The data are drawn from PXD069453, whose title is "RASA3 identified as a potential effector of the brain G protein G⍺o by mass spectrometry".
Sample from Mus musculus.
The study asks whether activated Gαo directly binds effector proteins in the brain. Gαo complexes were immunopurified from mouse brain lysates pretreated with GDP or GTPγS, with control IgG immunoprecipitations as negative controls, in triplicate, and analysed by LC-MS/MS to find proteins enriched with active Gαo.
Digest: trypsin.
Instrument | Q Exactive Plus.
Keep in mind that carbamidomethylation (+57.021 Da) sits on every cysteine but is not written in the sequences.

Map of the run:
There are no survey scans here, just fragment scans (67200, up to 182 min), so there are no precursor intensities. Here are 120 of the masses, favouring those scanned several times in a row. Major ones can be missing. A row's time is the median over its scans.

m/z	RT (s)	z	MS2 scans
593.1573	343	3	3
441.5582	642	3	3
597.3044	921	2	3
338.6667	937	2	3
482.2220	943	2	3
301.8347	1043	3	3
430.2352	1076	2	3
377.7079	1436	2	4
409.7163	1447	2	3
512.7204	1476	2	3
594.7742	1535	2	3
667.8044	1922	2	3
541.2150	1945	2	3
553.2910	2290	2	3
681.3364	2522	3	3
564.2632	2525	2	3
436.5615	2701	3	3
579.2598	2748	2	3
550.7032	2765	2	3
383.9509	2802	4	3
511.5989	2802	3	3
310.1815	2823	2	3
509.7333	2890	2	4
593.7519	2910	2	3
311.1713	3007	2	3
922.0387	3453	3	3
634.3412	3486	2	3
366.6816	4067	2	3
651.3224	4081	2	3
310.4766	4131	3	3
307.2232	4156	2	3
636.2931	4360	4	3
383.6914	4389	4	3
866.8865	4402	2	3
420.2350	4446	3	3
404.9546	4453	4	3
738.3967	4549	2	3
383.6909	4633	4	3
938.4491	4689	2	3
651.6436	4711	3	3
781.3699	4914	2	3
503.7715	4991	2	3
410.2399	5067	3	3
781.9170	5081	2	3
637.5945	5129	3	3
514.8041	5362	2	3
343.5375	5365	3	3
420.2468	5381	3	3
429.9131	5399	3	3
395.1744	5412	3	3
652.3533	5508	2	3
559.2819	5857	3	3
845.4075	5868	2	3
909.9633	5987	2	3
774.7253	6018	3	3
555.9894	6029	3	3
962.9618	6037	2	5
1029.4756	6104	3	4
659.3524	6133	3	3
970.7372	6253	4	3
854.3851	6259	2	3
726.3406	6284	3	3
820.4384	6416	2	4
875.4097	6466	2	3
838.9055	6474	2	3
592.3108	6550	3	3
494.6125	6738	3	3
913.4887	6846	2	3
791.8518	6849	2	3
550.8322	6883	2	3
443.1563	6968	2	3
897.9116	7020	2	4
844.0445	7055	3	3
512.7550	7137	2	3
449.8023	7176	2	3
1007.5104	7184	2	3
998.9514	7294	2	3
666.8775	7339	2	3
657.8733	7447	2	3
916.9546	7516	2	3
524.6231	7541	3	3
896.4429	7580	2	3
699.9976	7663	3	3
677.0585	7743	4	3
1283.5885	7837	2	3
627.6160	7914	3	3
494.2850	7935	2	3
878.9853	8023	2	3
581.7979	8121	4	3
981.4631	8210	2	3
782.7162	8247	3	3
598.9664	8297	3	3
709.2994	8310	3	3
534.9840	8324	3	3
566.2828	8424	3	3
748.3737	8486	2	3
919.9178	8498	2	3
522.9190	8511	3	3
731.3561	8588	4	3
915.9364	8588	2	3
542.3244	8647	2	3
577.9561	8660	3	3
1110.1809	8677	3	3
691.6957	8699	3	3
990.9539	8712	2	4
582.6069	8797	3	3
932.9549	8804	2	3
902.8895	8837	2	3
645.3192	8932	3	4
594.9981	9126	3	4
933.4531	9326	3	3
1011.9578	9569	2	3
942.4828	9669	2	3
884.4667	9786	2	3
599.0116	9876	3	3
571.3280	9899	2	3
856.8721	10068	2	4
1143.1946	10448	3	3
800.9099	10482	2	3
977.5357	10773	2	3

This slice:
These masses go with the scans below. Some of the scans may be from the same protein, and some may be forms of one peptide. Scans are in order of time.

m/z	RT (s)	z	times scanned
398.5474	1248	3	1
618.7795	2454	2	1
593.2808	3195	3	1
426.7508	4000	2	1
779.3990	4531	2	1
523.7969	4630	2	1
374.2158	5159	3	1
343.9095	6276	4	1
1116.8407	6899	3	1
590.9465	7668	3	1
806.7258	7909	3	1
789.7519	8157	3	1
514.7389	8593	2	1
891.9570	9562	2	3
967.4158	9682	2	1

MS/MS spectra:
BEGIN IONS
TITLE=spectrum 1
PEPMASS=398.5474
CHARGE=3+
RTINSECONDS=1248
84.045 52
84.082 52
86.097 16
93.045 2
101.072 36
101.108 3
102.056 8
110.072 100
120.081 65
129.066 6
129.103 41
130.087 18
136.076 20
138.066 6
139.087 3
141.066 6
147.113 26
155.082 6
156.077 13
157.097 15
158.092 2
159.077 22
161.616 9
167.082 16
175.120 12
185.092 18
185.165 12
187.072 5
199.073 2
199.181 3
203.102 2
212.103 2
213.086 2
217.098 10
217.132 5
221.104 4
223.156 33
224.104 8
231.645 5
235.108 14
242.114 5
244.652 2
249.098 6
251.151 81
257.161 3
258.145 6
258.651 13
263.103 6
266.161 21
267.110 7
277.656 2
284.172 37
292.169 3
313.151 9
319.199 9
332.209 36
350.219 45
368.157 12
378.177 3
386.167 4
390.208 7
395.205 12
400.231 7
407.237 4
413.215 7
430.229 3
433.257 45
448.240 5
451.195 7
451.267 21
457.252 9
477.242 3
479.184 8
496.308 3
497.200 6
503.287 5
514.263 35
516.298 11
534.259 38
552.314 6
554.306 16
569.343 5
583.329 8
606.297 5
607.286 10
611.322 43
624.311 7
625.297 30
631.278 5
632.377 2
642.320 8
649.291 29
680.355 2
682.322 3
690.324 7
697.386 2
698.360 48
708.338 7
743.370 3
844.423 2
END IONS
What each peak is: y1 +K (147.113), y2 +H (284.172), y3 +E (413.215), y4 +T (514.263), y5 +Q (642.320), y6 +T (743.370), y7 +T (844.423), b2 +HL (251.151), b3 +V (350.219), b4 +T (451.267), b5 +T (552.314), y1-18 (129.103), y1-17 (130.087), y2-18 (266.161), y3-18 (395.205), y5-18 (624.311), y5-17 (625.297), y5-17^2+ (313.151), b3-18 (332.209), b4-18 (433.257), b4-18^2+ (217.132), a2 (223.156), internal-TEH (368.157), internal-VTTQ (430.229), immonium E-18 (84.045), immonium K-17 (84.082), immonium L/I (86.097), immonium Q (101.072), immonium K (101.108), immonium E (102.056), immonium H (110.072)
Potential peptides: {"HLVTTQTEHK": 0.99}
From: Cysteine desulfurase (Nfs1, Q9Z1J3)

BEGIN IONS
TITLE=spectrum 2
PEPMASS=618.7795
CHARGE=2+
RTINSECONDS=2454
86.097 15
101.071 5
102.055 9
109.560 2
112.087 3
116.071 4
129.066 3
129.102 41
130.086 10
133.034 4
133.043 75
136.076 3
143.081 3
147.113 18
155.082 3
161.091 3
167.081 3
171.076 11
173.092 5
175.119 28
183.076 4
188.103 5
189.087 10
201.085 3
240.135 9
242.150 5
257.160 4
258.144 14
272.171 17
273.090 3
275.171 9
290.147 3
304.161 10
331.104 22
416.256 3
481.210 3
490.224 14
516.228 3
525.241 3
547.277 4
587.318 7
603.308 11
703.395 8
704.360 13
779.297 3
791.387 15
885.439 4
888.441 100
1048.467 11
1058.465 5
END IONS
What each peak is: y1 +R (175.119), y2 +E (304.161), y4 +GE (490.224), y5 +L (603.308), y6 +T (704.360), y7 +S (791.387), y8 +P (888.441), y9 +C (1048.467), b2 +ST (189.087), y9-17^2+ (516.228), b2-18 (171.076), b3-18 (331.104), a2 (161.091), immonium L/I (86.097), immonium E (102.055), immonium R-17 (112.087), immonium C(cam) (133.043)
Potential peptides: {"STCPSTLGEER": 0.99}
From: Probable thioesterase PNKD (Pnkd, Q69ZP3)

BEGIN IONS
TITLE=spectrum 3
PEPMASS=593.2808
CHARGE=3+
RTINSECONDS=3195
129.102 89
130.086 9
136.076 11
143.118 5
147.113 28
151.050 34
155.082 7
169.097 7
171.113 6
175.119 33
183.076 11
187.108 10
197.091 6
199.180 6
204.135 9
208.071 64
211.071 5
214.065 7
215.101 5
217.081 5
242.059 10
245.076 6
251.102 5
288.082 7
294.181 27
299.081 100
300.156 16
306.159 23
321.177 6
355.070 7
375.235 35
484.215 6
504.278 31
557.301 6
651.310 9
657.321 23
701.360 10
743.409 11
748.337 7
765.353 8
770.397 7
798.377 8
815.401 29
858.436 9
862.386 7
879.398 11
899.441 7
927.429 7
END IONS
What each peak is: y1 +R (175.119), y3 +SL (375.235), y4 +E (504.278), y5 +M[+15.9949] (651.310), y6 +N (765.353), y7 +N (879.398), b6 (657.321), b7 +L (770.397), b8 +E (899.441), y6-64 (701.360), y6-17 (748.337), y7-64 (815.401)
Potential peptides: {"LKDGENLENNM[+15.9949]ESLR": 0.90}
From: Ras GTPase-activating protein 3 (Rasa3, Q60790)

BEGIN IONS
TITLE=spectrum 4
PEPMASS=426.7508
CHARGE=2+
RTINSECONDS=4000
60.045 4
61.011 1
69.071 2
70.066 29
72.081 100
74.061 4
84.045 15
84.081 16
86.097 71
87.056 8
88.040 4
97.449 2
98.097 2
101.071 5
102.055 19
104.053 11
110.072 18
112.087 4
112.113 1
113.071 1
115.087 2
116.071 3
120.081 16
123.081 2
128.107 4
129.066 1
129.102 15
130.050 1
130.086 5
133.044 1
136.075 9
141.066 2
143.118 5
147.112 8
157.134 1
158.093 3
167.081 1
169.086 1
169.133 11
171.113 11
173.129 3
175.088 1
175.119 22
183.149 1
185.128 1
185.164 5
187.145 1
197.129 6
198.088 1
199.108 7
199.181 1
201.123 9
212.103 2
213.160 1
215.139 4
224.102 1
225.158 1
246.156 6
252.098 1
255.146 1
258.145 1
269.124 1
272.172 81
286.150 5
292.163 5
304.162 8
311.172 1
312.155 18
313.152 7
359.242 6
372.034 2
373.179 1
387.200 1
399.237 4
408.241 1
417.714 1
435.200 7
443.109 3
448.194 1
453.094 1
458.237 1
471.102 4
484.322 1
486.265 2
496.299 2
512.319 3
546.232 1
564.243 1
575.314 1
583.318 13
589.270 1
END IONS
What each peak is: y1 +R (175.119), y2 +P (272.172), y3 +D (387.200), y4 +V (486.265), y5 +P (583.318), y5^2+ (292.163), b2 +LG (171.113), y1-17 (158.093), y2-17 (255.146), a2 (143.118), internal-VP-28 (169.133), internal-VP (197.129), internal-PVD (312.155), immonium P (70.066), immonium V (72.081), immonium L/I (86.097), immonium D (88.040), immonium R-17 (112.087)
Potential peptides: {"LGVPVDPR": 0.99}
From: BTB/POZ domain-containing protein KCTD3 (Kctd3, Q8BFX3)

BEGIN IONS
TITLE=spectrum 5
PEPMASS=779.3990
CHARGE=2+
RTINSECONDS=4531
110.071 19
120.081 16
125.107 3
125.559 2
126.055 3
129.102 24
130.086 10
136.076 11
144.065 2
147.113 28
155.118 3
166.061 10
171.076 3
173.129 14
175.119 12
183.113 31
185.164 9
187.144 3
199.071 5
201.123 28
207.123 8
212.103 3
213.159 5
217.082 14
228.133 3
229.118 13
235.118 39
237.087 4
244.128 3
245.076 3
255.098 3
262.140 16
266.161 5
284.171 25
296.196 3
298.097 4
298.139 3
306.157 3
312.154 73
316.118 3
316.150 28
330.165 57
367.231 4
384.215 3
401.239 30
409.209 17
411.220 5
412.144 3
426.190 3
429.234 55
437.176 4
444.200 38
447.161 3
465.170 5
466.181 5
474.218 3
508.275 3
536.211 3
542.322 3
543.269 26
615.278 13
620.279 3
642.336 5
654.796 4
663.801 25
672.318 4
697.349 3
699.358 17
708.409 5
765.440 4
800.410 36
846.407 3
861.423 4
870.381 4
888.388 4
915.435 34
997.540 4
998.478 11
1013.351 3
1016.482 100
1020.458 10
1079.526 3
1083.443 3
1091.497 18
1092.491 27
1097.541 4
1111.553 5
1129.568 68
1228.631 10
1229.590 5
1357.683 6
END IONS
What each peak is: y1 +K (147.113), y2 +H (284.171), y3 +C (444.200), y4 +V (543.269), y5 +V (642.336), y6 +G (699.358), y7 +T (800.410), y8 +D (915.435), y9 +T (1016.482), y10 +I (1129.568), y11 +V (1228.631), y12 +E (1357.683), b2 +LS (201.123), b3 +E (330.165), b4 +V (429.234), b5 +I (542.322), y1-18 (129.102), y1-17 (130.086), y2-18 (266.161), y3-18 (426.190), y9-18 (998.478), y10-18 (1111.553), b2-18 (183.113), b3-18 (312.154), b4-18 (411.220), b13-18^2+ (697.349), a2 (173.129), a4 (401.239), internal-VI-28 (185.164), internal-SE-18 (199.071), internal-VI (213.159), internal-SE (217.082), internal-EV (229.118), internal-CH (298.097), internal-SEV-18 (298.139), internal-SEV (316.150), immonium H (110.071)
Potential peptides: {"LSEVITDTGVVCHK": 0.99}
From: Ras GTPase-activating protein 3 (Rasa3, Q60790)

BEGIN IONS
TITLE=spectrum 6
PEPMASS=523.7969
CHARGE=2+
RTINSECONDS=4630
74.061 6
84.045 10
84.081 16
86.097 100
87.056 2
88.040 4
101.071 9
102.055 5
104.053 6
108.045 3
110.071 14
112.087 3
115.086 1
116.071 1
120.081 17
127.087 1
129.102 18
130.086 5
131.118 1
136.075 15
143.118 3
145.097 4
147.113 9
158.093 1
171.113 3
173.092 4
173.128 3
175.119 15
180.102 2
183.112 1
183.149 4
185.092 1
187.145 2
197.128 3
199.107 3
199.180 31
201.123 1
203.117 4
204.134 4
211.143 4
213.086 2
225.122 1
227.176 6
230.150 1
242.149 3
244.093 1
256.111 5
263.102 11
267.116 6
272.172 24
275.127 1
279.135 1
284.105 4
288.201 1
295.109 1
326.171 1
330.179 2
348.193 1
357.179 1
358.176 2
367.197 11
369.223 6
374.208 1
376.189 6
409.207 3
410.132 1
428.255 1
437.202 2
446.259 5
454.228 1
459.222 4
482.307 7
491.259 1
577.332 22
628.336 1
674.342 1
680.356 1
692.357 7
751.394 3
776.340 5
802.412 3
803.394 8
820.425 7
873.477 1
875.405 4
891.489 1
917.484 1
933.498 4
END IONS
What each peak is: y1 +K (147.113), y2 +G (204.134), y3 +Y (367.197), y5 +PI (577.332), y6 +D (692.357), y7 +Q (820.425), y8 +L (933.498), b2 +IL (227.176), y1-18 (129.102), y1-17 (130.086), y6-18 (674.342), y7-18 (802.412), y7-17 (803.394), a2 (199.180), internal-PI-28 (183.149), internal-DP-28 (185.092), internal-PI (211.143), internal-DP (213.086), internal-LQ (242.149), internal-QD (244.093), internal-DPI (326.171), internal-LQD (357.179), internal-PIY (374.208), internal-LQDP (454.228), immonium Q-17 (84.045), immonium K-17 (84.081), immonium L/I (86.097), immonium D (88.040), immonium Q (101.071), immonium Y (136.075)
Potential peptides: {"ILQDPIYGK": 0.99}
From: Vacuolar protein sorting-associated protein 8 homolog (Vps8, Q0P5W1)

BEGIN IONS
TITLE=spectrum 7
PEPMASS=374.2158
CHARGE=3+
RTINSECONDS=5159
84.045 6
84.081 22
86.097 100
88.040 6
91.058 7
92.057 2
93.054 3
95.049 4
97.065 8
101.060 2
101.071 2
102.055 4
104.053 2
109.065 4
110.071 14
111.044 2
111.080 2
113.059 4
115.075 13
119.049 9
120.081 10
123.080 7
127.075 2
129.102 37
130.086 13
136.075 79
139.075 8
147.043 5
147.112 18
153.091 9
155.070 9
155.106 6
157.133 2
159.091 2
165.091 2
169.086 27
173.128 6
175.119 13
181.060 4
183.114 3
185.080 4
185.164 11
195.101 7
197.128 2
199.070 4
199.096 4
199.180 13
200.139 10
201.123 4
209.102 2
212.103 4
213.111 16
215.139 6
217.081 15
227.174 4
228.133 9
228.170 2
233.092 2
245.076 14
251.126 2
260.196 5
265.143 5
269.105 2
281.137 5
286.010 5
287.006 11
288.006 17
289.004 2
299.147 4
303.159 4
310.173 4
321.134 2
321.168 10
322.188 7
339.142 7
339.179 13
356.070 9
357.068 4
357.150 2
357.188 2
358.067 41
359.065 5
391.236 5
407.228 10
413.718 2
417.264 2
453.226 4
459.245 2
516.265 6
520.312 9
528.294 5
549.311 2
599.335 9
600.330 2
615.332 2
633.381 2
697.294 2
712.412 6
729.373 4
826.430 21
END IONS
What each peak is: none
Potential peptides: no reliable match

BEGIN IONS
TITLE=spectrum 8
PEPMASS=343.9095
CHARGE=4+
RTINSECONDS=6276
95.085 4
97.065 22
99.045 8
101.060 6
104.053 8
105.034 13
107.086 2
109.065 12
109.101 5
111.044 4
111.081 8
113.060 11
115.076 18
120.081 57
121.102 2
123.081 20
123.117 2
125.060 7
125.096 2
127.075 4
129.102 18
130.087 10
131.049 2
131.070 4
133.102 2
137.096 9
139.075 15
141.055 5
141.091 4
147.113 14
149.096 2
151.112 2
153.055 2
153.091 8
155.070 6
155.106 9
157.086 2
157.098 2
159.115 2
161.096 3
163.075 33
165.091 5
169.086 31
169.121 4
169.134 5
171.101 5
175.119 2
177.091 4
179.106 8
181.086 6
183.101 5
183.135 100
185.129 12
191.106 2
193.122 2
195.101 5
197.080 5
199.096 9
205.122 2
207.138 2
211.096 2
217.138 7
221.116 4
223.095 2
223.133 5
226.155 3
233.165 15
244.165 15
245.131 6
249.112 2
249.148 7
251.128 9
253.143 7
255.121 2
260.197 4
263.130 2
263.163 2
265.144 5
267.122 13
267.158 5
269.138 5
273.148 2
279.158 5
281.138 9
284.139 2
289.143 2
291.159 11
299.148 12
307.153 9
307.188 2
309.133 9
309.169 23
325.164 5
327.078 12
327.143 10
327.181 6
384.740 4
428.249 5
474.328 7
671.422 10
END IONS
What each peak is: none
Potential peptides: unidentified

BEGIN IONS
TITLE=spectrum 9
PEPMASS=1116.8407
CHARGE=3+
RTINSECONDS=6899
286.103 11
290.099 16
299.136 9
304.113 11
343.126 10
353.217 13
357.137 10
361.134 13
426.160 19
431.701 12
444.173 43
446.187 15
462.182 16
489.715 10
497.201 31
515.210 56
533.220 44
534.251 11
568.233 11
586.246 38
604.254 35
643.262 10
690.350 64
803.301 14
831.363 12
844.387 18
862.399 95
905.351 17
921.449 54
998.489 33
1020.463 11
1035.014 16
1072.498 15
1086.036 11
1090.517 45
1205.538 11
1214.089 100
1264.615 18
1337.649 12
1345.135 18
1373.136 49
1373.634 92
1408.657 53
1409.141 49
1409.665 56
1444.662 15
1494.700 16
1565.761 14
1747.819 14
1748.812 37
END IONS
What each peak is: y4 (534.251), y5 +R (690.350), y7 +GD (862.399), y7^2+ (431.701), y9 +ID (1090.517), y10 +D (1205.538), y16^2+ (921.449), y19^2+ +GGL (1035.014), y22^2+ +PCT (1214.089), y23^2+ +T (1264.615), y25^2+ +GC (1373.136), y26^2+ +A (1408.657), y28^2+ +TA (1494.700), b4 (361.134), b5 +T (462.182), b6 +A (533.220), b7 +A (604.254), y7-18 (844.387), y9-18 (1072.498), b4-18 (343.126), b5-18 (444.173), b6-18 (515.210), b7-18 (586.246), b8-18 (643.262), b9-18 (803.301), internal-SDT-18 (286.103), internal-SSD (290.099), internal-SDT (304.113), y25^2+ isotope (1373.634)
Potential peptides: {"ASSDTAAGCTPCTGGLPANIQLDIDGDRETER": 0.90}
From: Ras GTPase-activating protein 3 (Rasa3, Q60790)

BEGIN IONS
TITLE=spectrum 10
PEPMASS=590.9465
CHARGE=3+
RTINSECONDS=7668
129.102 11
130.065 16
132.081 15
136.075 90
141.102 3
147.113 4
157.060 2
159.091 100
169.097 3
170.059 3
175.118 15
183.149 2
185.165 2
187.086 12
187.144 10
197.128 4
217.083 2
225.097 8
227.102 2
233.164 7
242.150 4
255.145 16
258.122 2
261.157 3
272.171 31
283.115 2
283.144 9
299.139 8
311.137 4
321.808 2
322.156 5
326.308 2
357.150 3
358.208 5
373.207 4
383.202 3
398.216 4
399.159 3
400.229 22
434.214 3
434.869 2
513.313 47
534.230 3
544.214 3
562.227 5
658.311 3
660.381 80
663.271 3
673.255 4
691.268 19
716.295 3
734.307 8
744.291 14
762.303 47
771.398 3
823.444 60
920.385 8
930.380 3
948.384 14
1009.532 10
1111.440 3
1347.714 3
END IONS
What each peak is: y1 +R (175.118), y2 +P (272.171), y3 +Q (400.229), y4 +L (513.313), y5 +F (660.381), y6 +Y (823.444), y7 +W (1009.532), b2 +HS (225.097), b4 +SS (399.159), b5 +Y (562.227), b6 +E (691.268), b7 +A (762.303), b8 +W (948.384), b9 +Y (1111.440), y2-17 (255.145), y3-17 (383.202), b5-18 (544.214), b6-18 (673.255), b7-18 (744.291), b8-18 (930.380), a5 (534.230), a6 (663.271), a7 (734.307), a8 (920.385), internal-FL-28 (233.164), internal-LQ (242.150), internal-AW (258.122), internal-FL (261.157), internal-YF-28 (283.144), internal-YF (311.137), immonium Y (136.075), immonium W (159.091)
Potential peptides: {"HSSSYEAWYFLQPR": 0.99}
From: Ras GTPase-activating protein 3 (Rasa3, Q60790)

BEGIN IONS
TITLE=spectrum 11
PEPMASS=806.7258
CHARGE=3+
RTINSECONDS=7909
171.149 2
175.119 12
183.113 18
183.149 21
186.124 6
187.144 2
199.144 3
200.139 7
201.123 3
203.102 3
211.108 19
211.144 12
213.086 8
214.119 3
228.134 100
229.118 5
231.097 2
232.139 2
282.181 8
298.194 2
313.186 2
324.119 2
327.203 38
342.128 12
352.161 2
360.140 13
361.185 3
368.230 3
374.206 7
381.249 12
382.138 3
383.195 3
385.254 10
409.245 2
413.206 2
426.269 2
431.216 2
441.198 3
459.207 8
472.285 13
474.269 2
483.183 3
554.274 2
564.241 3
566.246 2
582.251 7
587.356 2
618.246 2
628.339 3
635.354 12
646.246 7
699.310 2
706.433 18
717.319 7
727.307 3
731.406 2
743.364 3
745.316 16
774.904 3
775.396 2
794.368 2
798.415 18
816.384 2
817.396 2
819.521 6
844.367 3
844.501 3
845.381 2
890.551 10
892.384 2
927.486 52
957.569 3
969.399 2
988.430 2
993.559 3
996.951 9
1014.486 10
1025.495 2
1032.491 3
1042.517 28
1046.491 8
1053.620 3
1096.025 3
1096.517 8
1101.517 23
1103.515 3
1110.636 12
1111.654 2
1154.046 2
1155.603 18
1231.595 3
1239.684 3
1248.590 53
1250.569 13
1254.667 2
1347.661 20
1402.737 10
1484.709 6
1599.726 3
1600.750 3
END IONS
What each peak is: y1 +R (175.119), y3 +PL (385.254), y4 +S (472.285), y5 +Y (635.354), y6 +Y (798.415), y8 +SE (1014.486), y9 +S (1101.517), y10 +F (1248.590), y11 +V (1347.661), y12 +H (1484.709), y13 +D (1599.726), y16^2+ +YTE (996.951), y17^2+ +V (1046.491), y18^2+ +V (1096.025), b2 +LN (228.134), b3 +V (327.203), b4 +V (426.269), y3-17 (368.230), y16-17^2+ (988.430), b2-17 (211.108), b4-17 (409.245), a2 (200.139), internal-VV-28 (171.149), internal-PL-28 (183.149), internal-NV-28 (186.124), internal-VV (199.144), internal-PL (211.144), internal-NV (214.119), internal-NVV (313.186), internal-DHV (352.161), internal-EDH (382.138), internal-TEDH (483.183)
Potential peptides: {"LNVVYTEDHVFSSEYYSPLR": 0.99}
From: Ras GTPase-activating protein 3 (Rasa3, Q60790)
Probable second peptide in the scan: ETEVIDPQDLLEGR/2 at m/z 807.40, with b2 (231.097), y2 (232.139), b3 (360.140), y3 (361.185), b4 (459.207), y4 (474.269), y8 (927.486), y9 (1042.517), y10 (1155.603), y11 (1254.667)

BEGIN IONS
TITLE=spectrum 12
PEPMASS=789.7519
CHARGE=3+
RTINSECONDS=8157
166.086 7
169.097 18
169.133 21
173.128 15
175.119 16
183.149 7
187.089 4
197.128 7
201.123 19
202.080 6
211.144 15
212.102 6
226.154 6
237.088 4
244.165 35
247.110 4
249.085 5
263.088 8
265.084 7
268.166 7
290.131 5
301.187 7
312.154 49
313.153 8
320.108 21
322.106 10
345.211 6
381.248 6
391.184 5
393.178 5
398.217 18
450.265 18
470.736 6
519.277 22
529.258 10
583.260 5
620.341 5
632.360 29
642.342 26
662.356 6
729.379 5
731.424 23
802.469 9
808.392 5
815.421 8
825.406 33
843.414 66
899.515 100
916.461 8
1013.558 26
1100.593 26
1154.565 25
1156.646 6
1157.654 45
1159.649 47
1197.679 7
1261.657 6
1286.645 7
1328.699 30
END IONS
What each peak is: y2 +PK (244.165), y3 +T (345.211), y5 +SS (519.277), y6 +I (632.360), y7 +V (731.424), y8 +A (802.469), y9 +P (899.515), y9^2+ (450.265), y10 +N (1013.558), y11 +S (1100.593), y13 +DL (1328.699), b3 +FLH (398.217), b4 +M (529.258), b5 +L (642.342), b6 +S (729.379), b7 +N (843.414), b8^2+ +P (470.736), b10 +VD (1154.565), y2-18 (226.154), b7-18 (825.406), b17-17^2+ (916.461), a7 (815.421), internal-PA (169.097), internal-PV-28 (169.133), internal-LS-28 (173.128), internal-PV (197.128), internal-LS (201.123), internal-SN (202.080), internal-NP (212.102), internal-PAV (268.166), internal-PVD (312.154), internal-PAVI (381.248)
Potential peptides: {"FLHMLSNPVDLSNPAVISSTPK": 0.99}
From: Ral GTPase-activating protein subunit beta (Ralgapb, Q8BQZ4)

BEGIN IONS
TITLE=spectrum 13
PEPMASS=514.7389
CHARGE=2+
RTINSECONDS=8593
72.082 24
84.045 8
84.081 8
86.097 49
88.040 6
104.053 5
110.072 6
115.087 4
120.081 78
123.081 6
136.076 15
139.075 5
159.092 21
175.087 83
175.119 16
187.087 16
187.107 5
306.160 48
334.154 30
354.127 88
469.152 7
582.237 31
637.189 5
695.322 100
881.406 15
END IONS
What each peak is: y1 +R (175.119), y7 (695.322), y8 +W (881.406), b2 +FW (334.154), a2 (306.160), immonium D (88.040), immonium H (110.072), immonium F (120.081), immonium W (159.092)
Potential peptides: {"FWGGDHPGR": 0.90}
From: Zinc finger protein 629 (Zfp629, A0A087WR77)

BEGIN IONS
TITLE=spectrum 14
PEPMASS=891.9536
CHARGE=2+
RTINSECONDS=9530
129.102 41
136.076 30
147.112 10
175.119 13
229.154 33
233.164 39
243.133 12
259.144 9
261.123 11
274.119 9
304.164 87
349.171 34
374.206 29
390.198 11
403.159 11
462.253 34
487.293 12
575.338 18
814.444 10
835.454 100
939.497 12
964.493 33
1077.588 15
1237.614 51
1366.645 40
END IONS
What each peak is: y1 +K (147.112), y3 +SD (349.171), y4 +L (462.253), y5 +I (575.338), y7 +PY (835.454), y8 +E (964.493), y9 +L (1077.588), y10 +C (1237.614), y11 +E (1366.645), b3 +GVF (304.164), a2 (129.102), internal-LE (243.133), internal-PY (261.123), internal-CL (274.119), internal-PYI (374.206), internal-FLE (390.198), internal-PYIL (487.293), immonium Y (136.076)
Potential peptides: {"GVFLECLEPYILSDK": 0.99}
From: Vacuolar protein sorting-associated protein 8 homolog (Vps8, Q0P5W1)

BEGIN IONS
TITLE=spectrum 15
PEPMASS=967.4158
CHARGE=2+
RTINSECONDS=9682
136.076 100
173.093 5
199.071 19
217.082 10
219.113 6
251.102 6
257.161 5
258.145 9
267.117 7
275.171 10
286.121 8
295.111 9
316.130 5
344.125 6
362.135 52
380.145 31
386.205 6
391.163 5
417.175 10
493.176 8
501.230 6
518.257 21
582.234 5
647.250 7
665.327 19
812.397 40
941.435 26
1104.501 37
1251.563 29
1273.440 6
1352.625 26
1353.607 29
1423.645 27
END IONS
What each peak is: y2 +QK (275.171), y4 +NE (518.257), y5 +F (665.327), y6 +F (812.397), y7 +E (941.435), y8 +Y (1104.501), y9 +F (1251.563), y10 +T (1352.625), y11 +A (1423.645), b2 +ES (217.082), b3 +Y (380.145), y2-18 (257.161), y2-17 (258.145), y3-18 (386.205), y4-17 (501.230), b2-18 (199.071), b3-18 (362.135), b4-18 (493.176), internal-AT (173.093), internal-SY (251.102), internal-YM-28 (267.117), internal-YM (295.111), internal-FNE (391.163), immonium Y (136.076)
Potential peptides: {"ESYMATFYEFFNEQK": 0.99}
From: Ras GTPase-activating protein 3 (Rasa3, Q60790)

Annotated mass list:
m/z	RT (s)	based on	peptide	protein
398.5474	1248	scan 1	HLVTTQTEHK	Nfs1
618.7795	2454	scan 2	STCPSTLGEER	Pnkd
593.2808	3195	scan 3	LKDGENLENNM[+15.9949]ESLR	Rasa3
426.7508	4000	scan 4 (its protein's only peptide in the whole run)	LGVPVDPR	Kctd3 (rests on one peptide)
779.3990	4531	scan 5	LSEVITDTGVVCHK	Rasa3
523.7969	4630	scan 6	ILQDPIYGK	Vps8
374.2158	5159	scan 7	not assigned	-
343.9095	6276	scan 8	not assigned	-
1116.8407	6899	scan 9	ASSDTAAGCTPCTGGLPANIQLDIDGDRETER	Rasa3
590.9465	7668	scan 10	HSSSYEAWYFLQPR	Rasa3
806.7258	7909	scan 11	LNVVYTEDHVFSSEYYSPLR	Rasa3
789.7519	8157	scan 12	FLHMLSNPVDLSNPAVISSTPK	Ralgapb
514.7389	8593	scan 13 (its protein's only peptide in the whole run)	FWGGDHPGR	Zfp629 (rests on one peptide)
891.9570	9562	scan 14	GVFLECLEPYILSDK	Vps8
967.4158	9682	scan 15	ESYMATFYEFFNEQK	Rasa3

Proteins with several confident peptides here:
- Scans 3, 5, 9, 10, 11 and 15: 6 peptides of Ras GTPase-activating protein 3 (Rasa3, Q60790). These scans cover residues 133-146, 255-268, 285-304, 417-431, 535-549 and 701-732 of its 834 residues.
- Scans 6 and 14: 2 peptides of Vacuolar protein sorting-associated protein 8 homolog (Vps8, Q0P5W1). These scans cover residues 611-625 and 1192-1200 of its 1427 residues.